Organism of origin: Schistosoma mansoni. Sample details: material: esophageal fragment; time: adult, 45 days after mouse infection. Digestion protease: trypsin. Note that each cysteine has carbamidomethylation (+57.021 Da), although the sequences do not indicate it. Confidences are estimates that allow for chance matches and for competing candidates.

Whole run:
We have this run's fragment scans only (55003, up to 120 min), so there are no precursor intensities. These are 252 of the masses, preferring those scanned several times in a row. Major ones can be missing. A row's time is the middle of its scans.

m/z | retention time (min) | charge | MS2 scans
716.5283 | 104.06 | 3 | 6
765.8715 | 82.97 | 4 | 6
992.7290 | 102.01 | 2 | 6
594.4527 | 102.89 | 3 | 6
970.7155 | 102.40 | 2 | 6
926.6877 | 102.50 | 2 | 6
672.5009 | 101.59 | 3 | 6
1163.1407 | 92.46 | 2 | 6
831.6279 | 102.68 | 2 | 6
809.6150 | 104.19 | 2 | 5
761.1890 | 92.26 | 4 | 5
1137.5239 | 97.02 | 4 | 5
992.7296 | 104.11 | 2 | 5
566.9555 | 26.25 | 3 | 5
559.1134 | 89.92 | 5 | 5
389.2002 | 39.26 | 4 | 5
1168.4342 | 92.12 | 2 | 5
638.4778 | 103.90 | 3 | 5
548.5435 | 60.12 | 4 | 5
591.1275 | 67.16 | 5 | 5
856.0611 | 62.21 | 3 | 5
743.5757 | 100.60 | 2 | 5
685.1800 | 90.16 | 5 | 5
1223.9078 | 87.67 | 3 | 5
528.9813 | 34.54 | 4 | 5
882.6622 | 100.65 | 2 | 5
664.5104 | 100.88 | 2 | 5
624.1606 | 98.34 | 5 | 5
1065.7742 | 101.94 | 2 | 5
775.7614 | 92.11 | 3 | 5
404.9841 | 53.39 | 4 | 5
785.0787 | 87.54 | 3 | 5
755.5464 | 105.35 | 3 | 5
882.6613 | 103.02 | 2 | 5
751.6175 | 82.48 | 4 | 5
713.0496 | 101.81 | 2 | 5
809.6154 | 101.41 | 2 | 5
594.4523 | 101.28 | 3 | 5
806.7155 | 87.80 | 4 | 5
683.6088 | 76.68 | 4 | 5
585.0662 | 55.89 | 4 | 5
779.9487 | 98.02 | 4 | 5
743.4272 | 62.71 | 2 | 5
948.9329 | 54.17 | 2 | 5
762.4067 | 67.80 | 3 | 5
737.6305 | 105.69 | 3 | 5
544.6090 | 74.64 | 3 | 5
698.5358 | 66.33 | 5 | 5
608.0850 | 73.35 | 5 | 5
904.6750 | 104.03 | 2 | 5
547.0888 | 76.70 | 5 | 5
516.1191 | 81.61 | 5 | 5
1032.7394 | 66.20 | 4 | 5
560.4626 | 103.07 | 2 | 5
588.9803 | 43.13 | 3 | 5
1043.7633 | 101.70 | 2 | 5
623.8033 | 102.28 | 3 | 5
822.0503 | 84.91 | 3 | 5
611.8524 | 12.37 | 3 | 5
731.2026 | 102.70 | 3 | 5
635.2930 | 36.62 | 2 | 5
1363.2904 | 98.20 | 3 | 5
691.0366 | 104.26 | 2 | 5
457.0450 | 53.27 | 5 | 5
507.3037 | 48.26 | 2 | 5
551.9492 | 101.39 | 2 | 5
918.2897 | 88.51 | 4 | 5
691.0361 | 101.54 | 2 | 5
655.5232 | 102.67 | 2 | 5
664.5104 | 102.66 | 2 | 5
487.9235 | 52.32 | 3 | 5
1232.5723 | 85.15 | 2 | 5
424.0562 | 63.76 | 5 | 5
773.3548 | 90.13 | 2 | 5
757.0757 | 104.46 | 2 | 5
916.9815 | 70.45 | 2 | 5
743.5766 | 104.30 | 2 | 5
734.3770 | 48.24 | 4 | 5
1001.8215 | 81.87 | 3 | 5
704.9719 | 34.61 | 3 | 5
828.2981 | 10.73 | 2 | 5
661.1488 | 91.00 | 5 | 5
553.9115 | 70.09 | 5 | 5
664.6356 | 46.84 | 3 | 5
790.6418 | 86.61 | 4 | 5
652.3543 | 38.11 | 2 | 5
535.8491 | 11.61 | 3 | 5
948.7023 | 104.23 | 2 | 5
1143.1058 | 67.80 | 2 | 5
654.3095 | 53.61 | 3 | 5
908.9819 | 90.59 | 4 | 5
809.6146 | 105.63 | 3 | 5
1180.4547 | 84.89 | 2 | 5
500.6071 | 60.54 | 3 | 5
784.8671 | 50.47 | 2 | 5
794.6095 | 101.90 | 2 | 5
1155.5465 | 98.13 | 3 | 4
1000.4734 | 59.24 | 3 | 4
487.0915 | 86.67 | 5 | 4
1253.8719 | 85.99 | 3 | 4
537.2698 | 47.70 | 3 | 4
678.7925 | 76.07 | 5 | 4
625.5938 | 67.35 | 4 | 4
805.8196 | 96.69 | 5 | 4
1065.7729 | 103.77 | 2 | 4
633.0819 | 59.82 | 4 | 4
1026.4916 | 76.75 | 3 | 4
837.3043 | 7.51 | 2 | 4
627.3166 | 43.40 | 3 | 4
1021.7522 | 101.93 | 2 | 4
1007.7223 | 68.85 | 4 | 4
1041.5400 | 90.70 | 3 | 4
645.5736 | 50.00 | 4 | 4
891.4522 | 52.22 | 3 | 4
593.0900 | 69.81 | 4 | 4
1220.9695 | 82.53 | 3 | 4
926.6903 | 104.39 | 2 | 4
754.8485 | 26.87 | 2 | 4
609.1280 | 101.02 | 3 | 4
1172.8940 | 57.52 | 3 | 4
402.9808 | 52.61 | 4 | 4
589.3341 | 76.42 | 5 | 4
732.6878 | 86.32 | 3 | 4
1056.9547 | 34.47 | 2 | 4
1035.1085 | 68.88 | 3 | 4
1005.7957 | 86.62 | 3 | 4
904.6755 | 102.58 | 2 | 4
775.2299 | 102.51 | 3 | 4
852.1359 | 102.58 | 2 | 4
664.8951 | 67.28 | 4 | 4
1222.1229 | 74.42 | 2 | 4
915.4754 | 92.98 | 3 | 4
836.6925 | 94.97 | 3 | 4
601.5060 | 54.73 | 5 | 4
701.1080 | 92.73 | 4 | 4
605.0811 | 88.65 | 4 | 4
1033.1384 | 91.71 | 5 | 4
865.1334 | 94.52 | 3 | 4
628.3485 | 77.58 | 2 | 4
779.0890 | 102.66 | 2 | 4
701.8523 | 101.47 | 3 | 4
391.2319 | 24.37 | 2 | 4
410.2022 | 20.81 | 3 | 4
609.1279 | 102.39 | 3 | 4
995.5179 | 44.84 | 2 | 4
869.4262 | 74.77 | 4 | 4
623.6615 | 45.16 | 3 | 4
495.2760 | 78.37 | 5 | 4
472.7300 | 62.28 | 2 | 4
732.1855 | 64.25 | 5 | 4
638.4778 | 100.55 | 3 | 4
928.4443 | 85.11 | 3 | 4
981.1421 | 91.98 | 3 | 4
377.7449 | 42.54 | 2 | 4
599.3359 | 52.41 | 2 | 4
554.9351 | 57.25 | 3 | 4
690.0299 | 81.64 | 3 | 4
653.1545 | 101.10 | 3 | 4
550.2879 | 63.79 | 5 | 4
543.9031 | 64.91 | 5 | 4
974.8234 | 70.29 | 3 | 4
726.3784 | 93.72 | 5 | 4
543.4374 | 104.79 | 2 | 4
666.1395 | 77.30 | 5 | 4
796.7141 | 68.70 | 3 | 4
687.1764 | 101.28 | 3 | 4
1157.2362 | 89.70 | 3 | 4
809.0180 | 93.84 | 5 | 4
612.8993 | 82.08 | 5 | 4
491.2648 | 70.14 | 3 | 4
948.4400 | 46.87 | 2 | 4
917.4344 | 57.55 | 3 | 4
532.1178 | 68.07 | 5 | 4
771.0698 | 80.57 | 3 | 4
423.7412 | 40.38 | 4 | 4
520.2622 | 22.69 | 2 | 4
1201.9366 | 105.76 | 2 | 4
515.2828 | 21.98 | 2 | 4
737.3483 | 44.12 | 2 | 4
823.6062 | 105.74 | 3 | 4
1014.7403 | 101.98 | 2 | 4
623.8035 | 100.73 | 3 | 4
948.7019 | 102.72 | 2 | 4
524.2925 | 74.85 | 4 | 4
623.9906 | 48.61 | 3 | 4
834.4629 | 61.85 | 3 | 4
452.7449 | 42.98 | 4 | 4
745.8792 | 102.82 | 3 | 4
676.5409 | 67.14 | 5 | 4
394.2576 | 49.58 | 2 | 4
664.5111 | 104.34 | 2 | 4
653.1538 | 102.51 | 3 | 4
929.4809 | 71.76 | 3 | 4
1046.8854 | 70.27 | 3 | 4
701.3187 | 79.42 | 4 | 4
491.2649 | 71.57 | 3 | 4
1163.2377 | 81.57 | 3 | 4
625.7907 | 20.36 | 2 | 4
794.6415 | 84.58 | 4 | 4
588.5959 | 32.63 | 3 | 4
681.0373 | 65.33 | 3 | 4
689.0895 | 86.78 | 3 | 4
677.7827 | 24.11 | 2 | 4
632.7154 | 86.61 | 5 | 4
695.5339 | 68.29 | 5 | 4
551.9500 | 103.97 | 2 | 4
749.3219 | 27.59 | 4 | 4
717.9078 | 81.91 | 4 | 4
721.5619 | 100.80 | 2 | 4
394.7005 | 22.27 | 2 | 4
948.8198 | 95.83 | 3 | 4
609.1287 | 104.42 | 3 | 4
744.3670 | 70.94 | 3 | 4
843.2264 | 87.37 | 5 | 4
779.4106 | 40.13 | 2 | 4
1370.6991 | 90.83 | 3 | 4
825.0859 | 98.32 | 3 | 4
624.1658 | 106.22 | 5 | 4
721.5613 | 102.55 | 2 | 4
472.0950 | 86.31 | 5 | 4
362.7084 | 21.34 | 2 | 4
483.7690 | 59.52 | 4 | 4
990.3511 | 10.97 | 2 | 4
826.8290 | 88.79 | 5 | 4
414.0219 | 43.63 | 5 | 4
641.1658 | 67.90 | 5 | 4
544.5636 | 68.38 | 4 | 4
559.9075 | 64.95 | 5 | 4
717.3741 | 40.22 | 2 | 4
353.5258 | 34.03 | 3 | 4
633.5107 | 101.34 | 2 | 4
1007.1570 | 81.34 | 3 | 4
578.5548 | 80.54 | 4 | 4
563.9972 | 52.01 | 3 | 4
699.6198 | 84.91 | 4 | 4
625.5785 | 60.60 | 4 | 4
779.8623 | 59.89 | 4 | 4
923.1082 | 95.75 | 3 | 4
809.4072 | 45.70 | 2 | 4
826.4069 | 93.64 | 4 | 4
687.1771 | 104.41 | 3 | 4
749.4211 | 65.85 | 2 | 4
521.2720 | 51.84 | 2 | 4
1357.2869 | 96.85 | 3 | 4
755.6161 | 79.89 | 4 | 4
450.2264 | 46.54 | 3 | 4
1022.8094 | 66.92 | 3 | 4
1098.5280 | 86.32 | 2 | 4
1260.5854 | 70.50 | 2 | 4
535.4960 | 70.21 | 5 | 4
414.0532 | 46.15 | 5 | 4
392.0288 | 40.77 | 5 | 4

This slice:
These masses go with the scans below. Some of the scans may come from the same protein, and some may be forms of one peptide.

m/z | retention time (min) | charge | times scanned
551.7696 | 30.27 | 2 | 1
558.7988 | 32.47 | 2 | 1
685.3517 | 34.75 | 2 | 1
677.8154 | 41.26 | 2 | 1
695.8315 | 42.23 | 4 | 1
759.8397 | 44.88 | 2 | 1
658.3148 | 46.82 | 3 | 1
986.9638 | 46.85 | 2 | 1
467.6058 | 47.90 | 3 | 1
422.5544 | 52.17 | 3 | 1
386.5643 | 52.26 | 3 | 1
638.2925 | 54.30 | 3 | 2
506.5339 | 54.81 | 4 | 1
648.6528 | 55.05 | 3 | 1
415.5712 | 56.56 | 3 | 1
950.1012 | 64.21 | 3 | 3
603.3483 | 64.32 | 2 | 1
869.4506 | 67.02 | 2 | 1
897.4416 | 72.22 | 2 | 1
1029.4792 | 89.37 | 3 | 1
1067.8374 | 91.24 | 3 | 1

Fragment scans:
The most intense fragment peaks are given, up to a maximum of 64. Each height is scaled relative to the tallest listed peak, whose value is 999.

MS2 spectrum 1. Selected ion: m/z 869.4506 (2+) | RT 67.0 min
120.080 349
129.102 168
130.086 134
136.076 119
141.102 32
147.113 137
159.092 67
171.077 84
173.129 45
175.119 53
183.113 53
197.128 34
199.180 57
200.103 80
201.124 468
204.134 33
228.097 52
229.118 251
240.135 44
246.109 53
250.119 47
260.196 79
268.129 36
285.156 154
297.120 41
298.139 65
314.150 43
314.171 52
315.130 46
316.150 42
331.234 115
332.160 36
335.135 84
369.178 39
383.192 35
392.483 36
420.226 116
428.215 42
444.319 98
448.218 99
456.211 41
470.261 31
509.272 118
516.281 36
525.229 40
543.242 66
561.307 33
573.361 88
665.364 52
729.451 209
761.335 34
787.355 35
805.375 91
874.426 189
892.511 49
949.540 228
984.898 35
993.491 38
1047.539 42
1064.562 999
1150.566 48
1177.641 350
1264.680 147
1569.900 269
Proposed peptides:
* DLSGTSLN[Deamidated]GYGVELALK | 99%
Source protein: Putative udp-glucose glycoprotein:glucosyltransferase (A0A3Q0KM82)
Ions assigned:
129.102,y1-H2O
130.086,y1-NH3
136.076,imm(Y)
147.113,y1
201.124,a2
228.097,SGT-H2O internal
229.118,b2
246.109,SGT internal
260.196,y2
298.139,b3-H2O
314.171,ELA internal
316.150,b3
331.234,y3
444.319,y4
456.211,b5-H2O
543.242,b6-H2O
573.361,y5
729.451,y7
892.511,y8
949.540,y9
1047.539,y10-NH3
1064.562,y10
1177.641,y11
1264.680,y12

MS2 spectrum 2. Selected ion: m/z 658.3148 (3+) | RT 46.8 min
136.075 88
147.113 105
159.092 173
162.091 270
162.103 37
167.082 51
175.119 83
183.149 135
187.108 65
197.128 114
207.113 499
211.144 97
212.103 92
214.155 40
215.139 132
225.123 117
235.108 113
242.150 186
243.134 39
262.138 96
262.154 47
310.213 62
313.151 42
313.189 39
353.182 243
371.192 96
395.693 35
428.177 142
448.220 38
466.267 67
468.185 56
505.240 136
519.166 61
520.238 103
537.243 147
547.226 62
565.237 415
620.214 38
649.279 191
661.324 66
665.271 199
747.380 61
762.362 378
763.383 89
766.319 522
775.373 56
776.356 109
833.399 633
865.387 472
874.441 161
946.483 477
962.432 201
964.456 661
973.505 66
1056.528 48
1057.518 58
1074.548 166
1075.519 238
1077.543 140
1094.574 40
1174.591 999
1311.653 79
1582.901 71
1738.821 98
Proposed peptides:
* FSPNTDHPIVVTCGWDK | 99%
Source protein: Small ribosomal subunit protein RACK1 (Q8T6T3)
Ions assigned:
147.113,y1
159.092,imm(W)
183.149,PI-CO internal
207.113,a2
211.144,PI internal
212.103,PN internal
235.108,b2
262.138,y2
310.213,PIV internal
313.151,PNT internal
428.177,PNTD internal
448.220,y3
468.185,NTDH internal
505.240,y4
519.166,CGWD internal
565.237,PNTDH internal
665.271,y5
766.319,y6
865.387,y7
964.456,y8
1077.543,y9
1174.591,y10
1311.653,y11
1738.821,y15

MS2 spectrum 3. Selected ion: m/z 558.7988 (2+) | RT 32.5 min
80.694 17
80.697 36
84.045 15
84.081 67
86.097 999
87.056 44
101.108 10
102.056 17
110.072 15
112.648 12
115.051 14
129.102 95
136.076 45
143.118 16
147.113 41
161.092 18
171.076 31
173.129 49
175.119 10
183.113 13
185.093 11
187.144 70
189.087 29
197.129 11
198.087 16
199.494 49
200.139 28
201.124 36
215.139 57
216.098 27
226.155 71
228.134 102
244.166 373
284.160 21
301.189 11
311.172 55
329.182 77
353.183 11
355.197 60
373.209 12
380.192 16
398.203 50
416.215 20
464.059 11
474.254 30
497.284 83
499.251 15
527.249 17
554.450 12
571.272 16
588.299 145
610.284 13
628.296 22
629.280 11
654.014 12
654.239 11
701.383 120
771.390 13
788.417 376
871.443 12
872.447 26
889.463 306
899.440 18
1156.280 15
Proposed peptides:
* GGLTSLNTEPK | 99%
Source protein: Putative nadh-ubiquinone oxidoreductase 24 kD subunit (G4VK53)
Ions assigned:
84.045,imm(E-H2O)
84.081,imm(K-NH3)
86.097,imm(L/I)
87.056,a2
101.108,imm(K)
102.056,imm(E)
115.051,b2
129.102,y1-H2O
147.113,y1
161.092,TS-CO internal
171.076,TS-H2O internal
173.129,SL-CO internal
183.113,SL-H2O internal
187.144,LT-CO internal
189.087,TS internal
197.129,LT-H2O internal
198.087,NT-H2O internal
200.139,a3
201.124,SL internal
215.139,LT internal
216.098,NT internal
226.155,y2-H2O
228.134,b3
244.166,y2
301.189,a4
311.172,b4-H2O
329.182,b4
355.197,y3-H2O
373.209,y3
398.203,b5-H2O
416.215,b5
474.254,y4
571.272,y5-NH3
588.299,y5
701.383,y6
771.390,y7-NH3
788.417,y7
889.463,y8

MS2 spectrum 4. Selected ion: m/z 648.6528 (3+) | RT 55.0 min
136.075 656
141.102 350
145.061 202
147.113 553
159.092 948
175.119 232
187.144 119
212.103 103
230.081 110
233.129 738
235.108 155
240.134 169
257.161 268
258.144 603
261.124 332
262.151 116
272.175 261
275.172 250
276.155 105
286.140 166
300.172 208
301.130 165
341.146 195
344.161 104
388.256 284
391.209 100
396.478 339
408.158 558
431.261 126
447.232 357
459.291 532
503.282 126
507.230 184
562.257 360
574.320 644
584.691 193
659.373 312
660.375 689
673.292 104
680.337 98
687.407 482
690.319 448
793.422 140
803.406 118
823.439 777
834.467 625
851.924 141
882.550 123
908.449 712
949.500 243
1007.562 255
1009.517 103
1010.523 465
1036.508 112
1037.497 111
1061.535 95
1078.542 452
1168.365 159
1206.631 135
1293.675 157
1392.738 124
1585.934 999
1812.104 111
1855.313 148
Proposed peptides:
* GSPYM[Oxidation]VSKEDFLDALQK | 99%
Source protein: Inorganic pyrophosphatase (A0A3Q0KVG2)
Ions assigned:
136.075,imm(Y)
145.061,b2
147.113,y1
257.161,y2-H2O
258.144,y2-NH3
275.172,y2
388.256,y3
408.158,PYM[Oxidation] internal
459.291,y4
507.230,PYM[Oxidation]V internal
574.320,y5
687.407,y6
834.467,y7
851.924,y14 2+
949.500,y8
1078.542,y9
1206.631,y10
1293.675,y11
1392.738,y12

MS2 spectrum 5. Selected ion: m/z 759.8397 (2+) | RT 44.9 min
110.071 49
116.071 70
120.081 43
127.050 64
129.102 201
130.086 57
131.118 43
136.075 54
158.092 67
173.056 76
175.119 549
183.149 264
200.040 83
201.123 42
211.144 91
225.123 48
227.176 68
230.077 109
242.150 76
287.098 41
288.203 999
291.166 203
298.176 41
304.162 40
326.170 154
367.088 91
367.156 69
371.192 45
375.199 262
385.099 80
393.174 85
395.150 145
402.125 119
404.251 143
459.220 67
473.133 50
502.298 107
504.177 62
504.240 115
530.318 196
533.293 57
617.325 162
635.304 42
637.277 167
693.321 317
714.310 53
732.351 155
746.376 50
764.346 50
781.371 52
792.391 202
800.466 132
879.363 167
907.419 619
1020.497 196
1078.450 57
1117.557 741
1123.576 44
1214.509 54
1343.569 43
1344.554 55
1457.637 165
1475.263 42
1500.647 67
Proposed peptides:
* GDNDPIDVCEIGSK | 99%
Source protein: Inorganic pyrophosphatase (A0A3Q0KVG2)
Ions assigned:
129.102,y1-H2O
130.086,y1-NH3
173.056,b2
287.098,b3
291.166,y3
326.170,DPI internal
385.099,b4-NH3
402.125,b4
404.251,y4
504.177,DVCE internal
533.293,y5
693.321,y6
714.310,PIDVCE internal
792.391,y7
907.419,y8
1020.497,y9
1117.557,y10

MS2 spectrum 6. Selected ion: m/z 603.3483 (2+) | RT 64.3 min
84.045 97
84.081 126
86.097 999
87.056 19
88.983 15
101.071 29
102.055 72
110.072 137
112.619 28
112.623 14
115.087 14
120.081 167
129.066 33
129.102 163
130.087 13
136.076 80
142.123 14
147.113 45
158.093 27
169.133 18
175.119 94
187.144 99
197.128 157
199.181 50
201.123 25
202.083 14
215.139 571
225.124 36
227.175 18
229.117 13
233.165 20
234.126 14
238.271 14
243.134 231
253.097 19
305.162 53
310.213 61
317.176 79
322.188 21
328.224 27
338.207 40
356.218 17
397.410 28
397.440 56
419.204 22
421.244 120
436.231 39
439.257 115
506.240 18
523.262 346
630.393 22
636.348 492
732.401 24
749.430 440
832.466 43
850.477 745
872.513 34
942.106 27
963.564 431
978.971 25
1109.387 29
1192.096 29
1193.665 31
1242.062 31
Proposed peptides:
* EIITLISNFR | 99%
Source protein: Putative udp-glucose glycoprotein:glucosyltransferase (A0A3Q0KM82)
Ions assigned:
84.045,imm(E-H2O)
86.097,imm(L/I)
87.056,imm(N)
102.055,a1
120.081,imm(F)
158.093,y1-NH3
175.119,y1
199.181,II-CO internal
201.123,IS internal
202.083,SN internal
215.139,a2
225.124,b2-H2O
227.175,II internal
243.134,b2
305.162,y2-NH3
322.188,y2
328.224,a3
338.207,b3-H2O
356.218,b3
419.204,y3-NH3
436.231,y3
439.257,b4-H2O
506.240,y4-NH3
523.262,y4
636.348,y5
732.401,y6-NH3
749.430,y6
832.466,y7-H2O
850.477,y7
963.564,y8

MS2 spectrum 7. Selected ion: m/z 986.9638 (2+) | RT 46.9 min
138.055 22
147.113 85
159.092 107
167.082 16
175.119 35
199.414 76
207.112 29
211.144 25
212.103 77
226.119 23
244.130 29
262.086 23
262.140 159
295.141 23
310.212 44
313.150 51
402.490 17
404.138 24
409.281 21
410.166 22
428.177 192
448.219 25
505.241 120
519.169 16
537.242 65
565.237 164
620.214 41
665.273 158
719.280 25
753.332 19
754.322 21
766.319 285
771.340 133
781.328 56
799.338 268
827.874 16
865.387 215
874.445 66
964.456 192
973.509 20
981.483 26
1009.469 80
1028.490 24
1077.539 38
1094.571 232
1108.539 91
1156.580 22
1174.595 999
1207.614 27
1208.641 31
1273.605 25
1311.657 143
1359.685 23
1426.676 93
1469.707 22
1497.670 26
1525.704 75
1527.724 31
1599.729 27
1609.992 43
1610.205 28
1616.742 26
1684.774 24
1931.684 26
The same neutral mass as scan 2, in a different charge state and at about the same time. The peaks in common include scan 2's y4, y5, y6, y7, y8, y9, y10 and y11.
Proposed peptides:
* FSPNTDHPIVVTCGWDK | 99%
Source protein: Small ribosomal subunit protein RACK1 (Q8T6T3)
Ions assigned:
147.113,y1
159.092,imm(W)
207.112,a2
211.144,PI internal
212.103,PN internal
244.130,y2-H2O
262.086,TC internal
262.140,y2
295.141,PNT-H2O internal
310.212,PIV internal
313.150,PNT internal
404.138,CGW internal
409.281,PIVV internal
428.177,PNTD internal
448.219,y3
505.241,y4
519.169,CGWD internal
565.237,PNTDH internal
665.273,y5
766.319,y6
771.340,a7
781.328,b7-H2O
799.338,b7
865.387,y7
964.456,y8
981.483,a9
1009.469,b9
1077.539,y9
1108.539,b10
1156.580,y10-H2O
1174.595,y10
1207.614,b11
1311.657,y11
1426.676,y12
1525.704,b14
1527.724,y13

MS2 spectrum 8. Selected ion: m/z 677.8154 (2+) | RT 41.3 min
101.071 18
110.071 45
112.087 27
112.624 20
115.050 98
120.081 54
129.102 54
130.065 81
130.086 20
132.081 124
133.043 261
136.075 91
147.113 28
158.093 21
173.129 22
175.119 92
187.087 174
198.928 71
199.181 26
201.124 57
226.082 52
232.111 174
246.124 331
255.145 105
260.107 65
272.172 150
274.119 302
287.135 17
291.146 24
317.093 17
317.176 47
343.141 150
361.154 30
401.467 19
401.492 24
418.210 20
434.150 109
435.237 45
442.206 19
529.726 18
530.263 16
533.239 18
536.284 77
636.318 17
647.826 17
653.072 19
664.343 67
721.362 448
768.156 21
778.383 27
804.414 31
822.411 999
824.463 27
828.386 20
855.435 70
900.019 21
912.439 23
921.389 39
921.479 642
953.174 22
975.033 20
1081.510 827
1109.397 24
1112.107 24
Proposed peptides:
* SWCVTGQTYPR | 99%
Source protein: Adenylosuccinate lyase (ASL, G4VQX9)
Ions assigned:
101.071,imm(Q)
112.087,imm(R-NH3)
133.043,imm(C(cam))
136.075,imm(Y)
158.093,y1-NH3
173.129,VT-CO internal
175.119,y1
201.124,VT internal
232.111,CV-CO internal
246.124,a2
255.145,y2-NH3
260.107,CV internal
272.172,y2
274.119,b2
287.135,TGQ internal
361.154,CVT internal
418.210,y3-NH3
434.150,b3
435.237,y3
536.284,y4
664.343,y5
721.362,y6
822.411,y7
921.479,y8
1081.510,y9

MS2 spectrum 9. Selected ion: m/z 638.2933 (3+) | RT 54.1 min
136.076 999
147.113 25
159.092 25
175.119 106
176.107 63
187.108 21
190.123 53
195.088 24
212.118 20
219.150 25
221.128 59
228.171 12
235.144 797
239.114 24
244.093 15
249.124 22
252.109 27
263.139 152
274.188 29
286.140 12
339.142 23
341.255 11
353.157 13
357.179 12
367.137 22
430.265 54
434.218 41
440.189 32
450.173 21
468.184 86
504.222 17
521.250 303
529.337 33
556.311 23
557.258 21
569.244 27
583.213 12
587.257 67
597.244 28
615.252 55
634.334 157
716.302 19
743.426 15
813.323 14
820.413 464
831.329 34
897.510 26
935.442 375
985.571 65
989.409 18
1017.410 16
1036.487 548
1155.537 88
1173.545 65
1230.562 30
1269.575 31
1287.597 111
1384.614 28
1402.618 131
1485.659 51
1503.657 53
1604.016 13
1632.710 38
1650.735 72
Proposed peptides:
* YVFTDGGHTDWISCVR | 99%
Source protein: Small ribosomal subunit protein RACK1 (Q8T6T3)
Ions assigned:
136.076,imm(Y)
159.092,imm(W)
175.119,y1
195.088,GH internal
221.128,FT-CO internal
235.144,a2
239.114,HT internal
249.124,FT internal
252.109,GGH internal
263.139,b2
274.188,y2
353.157,GGHT internal
367.137,DGGH internal
434.218,y3
504.222,y4-NH3
521.250,y4
634.334,y5
820.413,y6
935.442,y7
1036.487,y8
1155.537,y9-H2O
1173.545,y9
1230.562,y10
1269.575,y11-H2O
1287.597,y11
1384.614,y12-H2O
1402.618,y12
1485.659,y13-H2O
1503.657,y13
1632.710,y14-H2O
1650.735,y14
Probably mixed in: VKLPTVSGDVDAGLDVGGKVDVPSVK (4+, m/z 638.61): y1 147.113, b2 228.171, b3 341.255, y4 430.265, y5 529.337, y7 743.426, b9 897.510, y10 985.571

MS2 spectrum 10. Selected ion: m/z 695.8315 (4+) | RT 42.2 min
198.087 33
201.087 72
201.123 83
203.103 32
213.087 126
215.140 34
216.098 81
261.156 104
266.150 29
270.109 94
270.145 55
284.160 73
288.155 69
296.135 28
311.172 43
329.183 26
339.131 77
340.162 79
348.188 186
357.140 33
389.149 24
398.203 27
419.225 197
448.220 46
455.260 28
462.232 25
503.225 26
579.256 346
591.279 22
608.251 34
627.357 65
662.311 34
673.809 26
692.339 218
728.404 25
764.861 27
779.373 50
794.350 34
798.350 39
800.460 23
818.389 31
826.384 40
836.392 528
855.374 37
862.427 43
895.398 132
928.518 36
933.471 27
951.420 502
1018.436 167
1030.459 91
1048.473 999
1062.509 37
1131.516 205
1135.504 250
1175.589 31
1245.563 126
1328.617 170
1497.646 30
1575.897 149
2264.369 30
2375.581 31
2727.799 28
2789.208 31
Proposed peptides:
* TTHYGHTGYLNTVTVSPDGSLCASGGK | 99%
Source protein: Small ribosomal subunit protein RACK1 (Q8T6T3)
Ions assigned:
201.123,TV internal
203.103,b2
213.087,PD internal
261.156,y3
266.150,VSP-H2O internal
270.109,PDG internal
270.145,TVS-H2O internal
284.160,VSP internal
288.155,TVS internal
296.135,GHT internal
340.162,b3
348.188,y4
357.140,SPDG internal
419.225,y5
448.220,GYLN internal
503.225,b4
579.256,y6
673.809,b12 2+
692.339,y7
764.861,b14-H2O 2+
779.373,y8
798.350,b7
818.389,y9-H2O
836.392,y9
855.374,b8
951.420,y10
1018.436,b9
1030.459,y11-H2O
1048.473,y11
1131.516,b10
1135.504,y12
1245.563,b11
Probably mixed in: QSLEASLAETEGR (2+, m/z 695.84): b2 216.098, b3 329.183, y4 462.232, y6 662.311, y8 862.427, y10 1062.509, y11 1175.589

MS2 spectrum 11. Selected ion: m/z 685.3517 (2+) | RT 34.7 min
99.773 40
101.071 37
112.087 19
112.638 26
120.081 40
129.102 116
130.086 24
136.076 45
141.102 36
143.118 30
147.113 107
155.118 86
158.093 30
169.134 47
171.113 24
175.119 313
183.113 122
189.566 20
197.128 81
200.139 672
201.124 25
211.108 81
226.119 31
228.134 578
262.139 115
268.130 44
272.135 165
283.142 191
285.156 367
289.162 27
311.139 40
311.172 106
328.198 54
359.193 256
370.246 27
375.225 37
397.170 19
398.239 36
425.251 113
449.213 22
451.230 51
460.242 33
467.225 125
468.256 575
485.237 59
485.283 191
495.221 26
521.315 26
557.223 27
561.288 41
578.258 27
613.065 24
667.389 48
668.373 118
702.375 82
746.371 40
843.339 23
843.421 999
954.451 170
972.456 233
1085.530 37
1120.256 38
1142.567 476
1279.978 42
Proposed peptides:
* NLGIEPGQTTPDK | 99%
Source protein: Putative nadh-ubiquinone oxidoreductase 24 kD subunit (G4VK53)
Ions assigned:
101.071,imm(Q)
129.102,y1-H2O
130.086,y1-NH3
143.118,LG-CO internal
147.113,y1
171.113,LG internal
200.139,a2
211.108,b2-NH3
228.134,b2
262.139,y2
268.130,b3-NH3
283.142,PGQ internal
285.156,b3
359.193,y3
370.246,a4
398.239,b4
460.242,y4
485.237,PGQTT internal
561.288,y5
746.371,y7
843.421,y8
954.451,y9-H2O
972.456,y9
1142.567,y11

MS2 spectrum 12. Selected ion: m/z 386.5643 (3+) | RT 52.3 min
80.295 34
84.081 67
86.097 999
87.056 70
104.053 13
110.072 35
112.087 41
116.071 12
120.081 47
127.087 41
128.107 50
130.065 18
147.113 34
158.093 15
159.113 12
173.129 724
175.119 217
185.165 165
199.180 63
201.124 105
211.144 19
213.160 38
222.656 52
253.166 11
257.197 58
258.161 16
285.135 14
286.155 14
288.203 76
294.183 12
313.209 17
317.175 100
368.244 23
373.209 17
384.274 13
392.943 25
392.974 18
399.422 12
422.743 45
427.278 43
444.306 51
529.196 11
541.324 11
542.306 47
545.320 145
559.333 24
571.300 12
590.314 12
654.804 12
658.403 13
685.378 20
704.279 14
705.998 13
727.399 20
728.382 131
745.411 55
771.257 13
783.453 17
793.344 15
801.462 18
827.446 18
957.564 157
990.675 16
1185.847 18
Proposed peptides:
* SLIVWDLRR | 99%
Source protein: Small ribosomal subunit protein RACK1 (Q8T6T3)
Ions assigned:
86.097,imm(L/I)
112.087,imm(R-NH3)
158.093,y1-NH3
173.129,a2
175.119,y1
185.165,IV-CO internal
201.124,b2
213.160,IV internal
222.656,y3 2+
258.161,VW-CO internal
286.155,VW internal
313.209,y2-H2O
373.209,y5 2+
422.743,y6 2+
427.278,y3-NH3
444.306,y3
541.324,y4-H2O
542.306,y4-NH3
559.333,y4
571.300,WDLR internal
727.399,y5-H2O
728.382,y5-NH3
745.411,y5
827.446,y6-NH3
957.564,y7

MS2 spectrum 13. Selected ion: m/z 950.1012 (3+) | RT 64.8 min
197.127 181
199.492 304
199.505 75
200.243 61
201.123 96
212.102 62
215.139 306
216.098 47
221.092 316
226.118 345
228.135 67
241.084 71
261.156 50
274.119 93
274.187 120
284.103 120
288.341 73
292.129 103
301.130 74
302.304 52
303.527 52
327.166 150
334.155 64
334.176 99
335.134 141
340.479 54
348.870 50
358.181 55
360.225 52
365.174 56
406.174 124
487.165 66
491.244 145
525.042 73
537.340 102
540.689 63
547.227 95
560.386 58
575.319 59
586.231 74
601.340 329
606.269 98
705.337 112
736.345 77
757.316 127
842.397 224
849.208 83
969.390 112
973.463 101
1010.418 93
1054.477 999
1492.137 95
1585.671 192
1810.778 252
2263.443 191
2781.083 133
Proposed peptides:
* GYIWNYGALPQTWEDPN[Deamidated]HVDENTK | 85%
Source protein: Inorganic pyrophosphatase (A0A3Q0KVG2)
Ions assigned:
221.092,b2
292.129,YGA internal
327.166,PQT internal
334.176,b3
335.134,NYG internal
406.174,NYGA internal
491.244,y4
606.269,y5
705.337,y6
757.316,PQTWED internal
842.397,y7
1054.477,y9
1585.671,y13
1810.778,y15

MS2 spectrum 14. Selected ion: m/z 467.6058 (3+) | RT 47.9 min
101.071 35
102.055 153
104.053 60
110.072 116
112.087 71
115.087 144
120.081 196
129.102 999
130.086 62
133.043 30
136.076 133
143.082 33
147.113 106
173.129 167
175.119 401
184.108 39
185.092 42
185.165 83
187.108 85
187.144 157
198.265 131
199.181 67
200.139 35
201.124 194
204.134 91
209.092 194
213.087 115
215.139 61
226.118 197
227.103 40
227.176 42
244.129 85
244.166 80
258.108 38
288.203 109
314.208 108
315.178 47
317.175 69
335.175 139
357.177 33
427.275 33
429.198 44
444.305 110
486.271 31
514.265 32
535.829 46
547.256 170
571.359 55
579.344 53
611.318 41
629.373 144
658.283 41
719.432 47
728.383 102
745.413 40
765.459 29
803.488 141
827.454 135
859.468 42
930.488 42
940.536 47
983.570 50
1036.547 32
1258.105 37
Compared with scan 12, this peptide measures about 243.12 Da heavier. The peaks in common include that scan's y1, y3 and y5.
Proposed peptides:
* DKSLIVWDLRR | 95%
Source protein: Small ribosomal subunit protein RACK1 (Q8T6T3)
Ions assigned:
112.087,imm(R-NH3)
175.119,y1
226.118,b2-H2O
227.103,b2-NH3
244.129,b2
427.275,y3-NH3
444.305,y3
535.829,y8 2+
579.344,y9 2+
728.383,y5-NH3
745.413,y5
827.454,y6-NH3
940.536,y7-NH3
Probably mixed in: AADVLATENINIR (3+, m/z 467.26): b2 143.082, b3 258.108, y2 288.203, b4 357.177, y5 629.373, y7 859.468

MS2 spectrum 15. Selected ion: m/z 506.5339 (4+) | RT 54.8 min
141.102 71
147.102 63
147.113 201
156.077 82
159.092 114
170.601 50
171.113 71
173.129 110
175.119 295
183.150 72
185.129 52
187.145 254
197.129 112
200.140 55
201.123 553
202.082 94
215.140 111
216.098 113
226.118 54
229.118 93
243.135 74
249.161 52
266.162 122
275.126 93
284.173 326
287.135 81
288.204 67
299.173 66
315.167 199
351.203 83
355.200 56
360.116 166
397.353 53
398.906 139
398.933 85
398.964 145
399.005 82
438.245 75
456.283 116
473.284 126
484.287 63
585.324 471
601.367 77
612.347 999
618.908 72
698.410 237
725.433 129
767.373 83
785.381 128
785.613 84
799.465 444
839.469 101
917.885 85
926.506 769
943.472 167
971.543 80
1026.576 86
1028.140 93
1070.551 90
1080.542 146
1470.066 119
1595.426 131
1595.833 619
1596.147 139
Proposed peptides:
* KVDIEITNALSNIGATVHK | 99%
Source protein: Adenylosuccinate lyase (ASL, G4VQX9)
Ions assigned:
147.113,y1
266.162,y2-H2O
284.173,y2
287.135,TNA internal
299.173,NAL internal
315.167,LSN internal
456.283,b4
484.287,y4
585.324,b5
612.347,y6
698.410,b6
725.433,y7
799.465,b7
839.469,y8
926.506,y9

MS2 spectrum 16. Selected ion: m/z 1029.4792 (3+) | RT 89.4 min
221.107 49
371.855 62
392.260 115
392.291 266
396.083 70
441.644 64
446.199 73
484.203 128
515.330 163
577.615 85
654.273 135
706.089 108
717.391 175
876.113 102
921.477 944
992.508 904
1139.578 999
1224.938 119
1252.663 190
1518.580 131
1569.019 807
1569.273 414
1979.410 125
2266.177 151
Proposed peptides:
* [Gln->pyro-Glu]-QSTPSCTCLAWSADGQTLFAGFSDNLIR | 90%
Source protein: Small ribosomal subunit protein RACK1 (Q8T6T3)
Ions assigned:
484.203,b5
515.330,y4
717.391,y6
921.477,y8
992.508,y9
1139.578,y10
1252.663,y11

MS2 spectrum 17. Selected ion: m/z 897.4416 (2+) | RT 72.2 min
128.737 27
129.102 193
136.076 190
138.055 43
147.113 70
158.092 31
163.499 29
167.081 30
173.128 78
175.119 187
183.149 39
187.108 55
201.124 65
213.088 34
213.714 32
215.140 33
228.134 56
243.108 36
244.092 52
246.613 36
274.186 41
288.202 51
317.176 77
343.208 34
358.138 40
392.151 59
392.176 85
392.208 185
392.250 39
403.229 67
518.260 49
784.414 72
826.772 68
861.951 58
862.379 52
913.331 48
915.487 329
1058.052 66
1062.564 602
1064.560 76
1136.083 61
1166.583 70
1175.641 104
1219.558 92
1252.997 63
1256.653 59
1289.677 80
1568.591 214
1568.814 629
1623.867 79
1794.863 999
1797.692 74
Proposed peptides:
* FNDQNIFAQVVDEVR | 99%
Source protein: Putative importin 7 (A0A3Q0KM42)
Ions assigned:
158.092,y1-NH3
175.119,y1
274.186,y2
358.138,NDQ internal
403.229,y3
518.260,y4
862.379,b7-NH3
915.487,y8
1062.564,y9
1175.641,y10
1289.677,y11

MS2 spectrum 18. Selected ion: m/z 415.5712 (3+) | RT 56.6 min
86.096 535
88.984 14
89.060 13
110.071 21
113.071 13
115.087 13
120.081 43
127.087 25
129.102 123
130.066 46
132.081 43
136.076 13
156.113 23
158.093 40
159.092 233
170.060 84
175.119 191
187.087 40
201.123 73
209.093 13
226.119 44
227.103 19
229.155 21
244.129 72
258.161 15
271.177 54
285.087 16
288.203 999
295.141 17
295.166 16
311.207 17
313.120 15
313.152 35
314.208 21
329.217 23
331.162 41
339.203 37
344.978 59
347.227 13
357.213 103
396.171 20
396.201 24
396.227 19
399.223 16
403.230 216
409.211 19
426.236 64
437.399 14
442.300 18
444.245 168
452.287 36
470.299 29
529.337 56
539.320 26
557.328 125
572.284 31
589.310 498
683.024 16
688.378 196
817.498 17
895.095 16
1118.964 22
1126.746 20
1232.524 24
Against scan 14, this peptide measures about 156.10 Da lighter. The peaks in common include that scan's b2 and y1. Moved by the same mass: scan 14's y3 to 288.203 (y2 here), y5 to 589.310 (y4 here).
Proposed peptides:
* DKSLIVWDLR | 99%
Source protein: Small ribosomal subunit protein RACK1 (Q8T6T3)
Ions assigned:
86.096,imm(L/I)
158.093,y1-NH3
159.092,imm(W)
175.119,y1
201.123,SL internal
226.119,b2-H2O
227.103,b2-NH3
244.129,b2
271.177,y2-NH3
288.203,y2
311.207,KSL-H2O internal
313.152,b3-H2O
314.208,SLI internal
329.217,KSL internal
331.162,b3
403.230,y3
426.236,b4-H2O
442.300,KSLI internal
444.245,b4
529.337,a5
539.320,b5-H2O
557.328,b5
572.284,y4-NH3
589.310,y4
688.378,y5

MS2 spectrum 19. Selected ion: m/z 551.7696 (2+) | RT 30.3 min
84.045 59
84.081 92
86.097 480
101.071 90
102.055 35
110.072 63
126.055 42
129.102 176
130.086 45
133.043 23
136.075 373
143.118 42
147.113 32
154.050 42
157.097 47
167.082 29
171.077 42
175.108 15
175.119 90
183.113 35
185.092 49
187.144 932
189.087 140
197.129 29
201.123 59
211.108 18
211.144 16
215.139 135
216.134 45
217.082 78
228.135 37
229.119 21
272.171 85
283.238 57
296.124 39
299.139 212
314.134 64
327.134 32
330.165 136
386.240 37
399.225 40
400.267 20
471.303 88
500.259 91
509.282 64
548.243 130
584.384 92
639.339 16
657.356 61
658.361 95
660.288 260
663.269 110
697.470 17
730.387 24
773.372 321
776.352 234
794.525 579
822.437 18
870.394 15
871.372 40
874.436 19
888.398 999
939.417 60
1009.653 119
Proposed peptides:
* TIDLCNNPR | 99%
Source protein: Putative udp-glucose glycoprotein:glucosyltransferase (A0A3Q0KM82)
Ions assigned:
86.097,imm(L/I)
133.043,imm(C(cam))
175.119,y1
187.144,a2
197.129,b2-H2O
201.123,ID-CO internal
215.139,b2
229.119,ID internal
272.171,y2
330.165,b3
500.259,y4
660.288,y5
773.372,y6
870.394,y7-H2O
871.372,y7-NH3
888.398,y7
Probably mixed in: SEPSEISKPLIAKPR (3+, m/z 551.32): b2 217.082, b3 314.134, y3 400.267, y4 471.303, y5 584.384, y6 697.470, y7 794.525, y9 1009.653

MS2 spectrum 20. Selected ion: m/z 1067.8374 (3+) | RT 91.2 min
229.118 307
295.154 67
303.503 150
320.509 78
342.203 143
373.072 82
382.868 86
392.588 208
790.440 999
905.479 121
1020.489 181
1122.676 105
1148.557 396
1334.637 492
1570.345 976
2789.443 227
Proposed peptides:
* EVIFPLMSYTEEDAELWQDDPIEYIR | 90%
Source protein: Putative importin 7 (A0A3Q0KM42)
Ions assigned:
229.118,b2
342.203,b3
790.440,y6
905.479,y7
1020.489,y8
1148.557,y9
1334.637,y10

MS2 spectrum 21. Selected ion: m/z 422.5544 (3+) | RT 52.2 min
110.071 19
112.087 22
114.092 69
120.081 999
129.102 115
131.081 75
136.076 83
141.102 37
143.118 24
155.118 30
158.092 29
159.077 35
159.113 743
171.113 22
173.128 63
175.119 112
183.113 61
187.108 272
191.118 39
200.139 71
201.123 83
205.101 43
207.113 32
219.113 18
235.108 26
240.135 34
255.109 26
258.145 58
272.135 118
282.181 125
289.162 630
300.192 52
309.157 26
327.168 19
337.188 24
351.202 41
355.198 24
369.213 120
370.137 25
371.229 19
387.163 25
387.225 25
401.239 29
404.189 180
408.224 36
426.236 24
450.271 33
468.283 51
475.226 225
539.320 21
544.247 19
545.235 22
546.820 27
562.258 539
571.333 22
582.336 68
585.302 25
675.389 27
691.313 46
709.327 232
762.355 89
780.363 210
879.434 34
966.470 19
Proposed peptides:
* SVLSVAFSADNR | 99%
Source protein: Small ribosomal subunit protein RACK1 (Q8T6T3)
Ions assigned:
112.087,imm(R-NH3)
120.081,imm(F)
131.081,SA-CO internal
143.118,VA-CO internal
158.092,y1-NH3
159.077,SA internal
159.113,a2
171.113,VA internal
173.128,LS-CO internal
175.119,y1
183.113,LS-H2O internal
187.108,b2
191.118,AF-CO internal
201.123,LS internal
207.113,FS-CO internal
219.113,AF internal
235.108,FS internal
240.135,SVA-H2O internal
258.145,SVA internal
272.135,y2-NH3
282.181,b3-H2O
289.162,y2
300.192,b3
369.213,b4-H2O
371.229,LSVA internal
387.163,y3-NH3
387.225,b4
404.189,y3
468.283,b5-H2O
475.226,y4
539.320,b6-H2O
544.247,y5-H2O
545.235,y5-NH3
562.258,y5
691.313,y6-H2O
709.327,y6
762.355,y7-H2O
780.363,y7
879.434,y8
966.470,y9

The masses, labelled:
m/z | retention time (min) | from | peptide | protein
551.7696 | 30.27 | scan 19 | TIDLCNNPR | Putative udp-glucose glycoprotein:glucosyltransferase (A0A3Q0KM82)
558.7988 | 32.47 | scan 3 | GGLTSLNTEPK | Putative nadh-ubiquinone oxidoreductase 24 kD subunit (G4VK53)
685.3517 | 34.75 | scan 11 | NLGIEPGQTTPDK | Putative nadh-ubiquinone oxidoreductase 24 kD subunit (G4VK53)
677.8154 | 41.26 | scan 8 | SWCVTGQTYPR | ASL
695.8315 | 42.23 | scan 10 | TTHYGHTGYLNTVTVSPDGSLCASGGK | Small ribosomal subunit protein RACK1 (Q8T6T3)
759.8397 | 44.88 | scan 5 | GDNDPIDVCEIGSK | Inorganic pyrophosphatase (A0A3Q0KVG2)
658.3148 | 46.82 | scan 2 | FSPNTDHPIVVTCGWDK | Small ribosomal subunit protein RACK1 (Q8T6T3)
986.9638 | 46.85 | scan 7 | FSPNTDHPIVVTCGWDK | Small ribosomal subunit protein RACK1 (Q8T6T3)
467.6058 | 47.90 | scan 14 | DKSLIVWDLRR | Small ribosomal subunit protein RACK1 (Q8T6T3)
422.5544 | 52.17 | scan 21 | SVLSVAFSADNR | Small ribosomal subunit protein RACK1 (Q8T6T3)
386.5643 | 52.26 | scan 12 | SLIVWDLRR | Small ribosomal subunit protein RACK1 (Q8T6T3)
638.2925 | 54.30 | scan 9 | YVFTDGGHTDWISCVR | Small ribosomal subunit protein RACK1 (Q8T6T3)
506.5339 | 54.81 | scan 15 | KVDIEITNALSNIGATVHK | ASL
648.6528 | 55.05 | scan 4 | GSPYM[Oxidation]VSKEDFLDALQK | Inorganic pyrophosphatase (A0A3Q0KVG2)
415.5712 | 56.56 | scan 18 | DKSLIVWDLR | Small ribosomal subunit protein RACK1 (Q8T6T3)
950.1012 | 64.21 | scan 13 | GYIWNYGALPQTWEDPN[Deamidated]HVDENTK | Inorganic pyrophosphatase (A0A3Q0KVG2)
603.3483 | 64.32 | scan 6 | EIITLISNFR | Putative udp-glucose glycoprotein:glucosyltransferase (A0A3Q0KM82)
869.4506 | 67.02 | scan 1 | DLSGTSLN[Deamidated]GYGVELALK | Putative udp-glucose glycoprotein:glucosyltransferase (A0A3Q0KM82)
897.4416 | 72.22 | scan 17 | FNDQNIFAQVVDEVR | Putative importin 7 (A0A3Q0KM42)
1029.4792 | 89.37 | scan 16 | [Gln->pyro-Glu]-QSTPSCTCLAWSADGQTLFAGFSDNLIR | Small ribosomal subunit protein RACK1 (Q8T6T3)
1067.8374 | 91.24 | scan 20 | EVIFPLMSYTEEDAELWQDDPIEYIR | Putative importin 7 (A0A3Q0KM42)

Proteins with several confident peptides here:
- Scans 1, 6 and 19: 3 peptides of Putative udp-glucose glycoprotein:glucosyltransferase (A0A3Q0KM82). These scans cover residues 253-269, 1340-1349 and 1658-1666 of its 1746 residues.
- Scans 2, 7, 9, 10, 12, 14, 16, 18 and 21: 8 peptides of Small ribosomal subunit protein RACK1 (Q8T6T3). These scans cover residues 37-47, 107-118, 140-172, 186-212 and 283-310 of its 315 residues.
- Scans 3 and 11: 2 peptides of Putative nadh-ubiquinone oxidoreductase 24 kD subunit (G4VK53). These scans cover residues 151-163 and 228-238 of its 248 residues.
- Scans 4, 5 and 13: 3 peptides of Inorganic pyrophosphatase (A0A3Q0KVG2). These scans cover residues 106-129, 132-145 and 266-282 of its 307 residues.
- Scans 8 and 15: 2 peptides of Adenylosuccinate lyase (ASL, G4VQX9). These scans cover residues 230-259 of its 480 residues.
- Scans 17 and 20: 2 peptides of Putative importin 7 (A0A3Q0KM42). These scans cover residues 345-370 and 480-494 of its 1048 residues.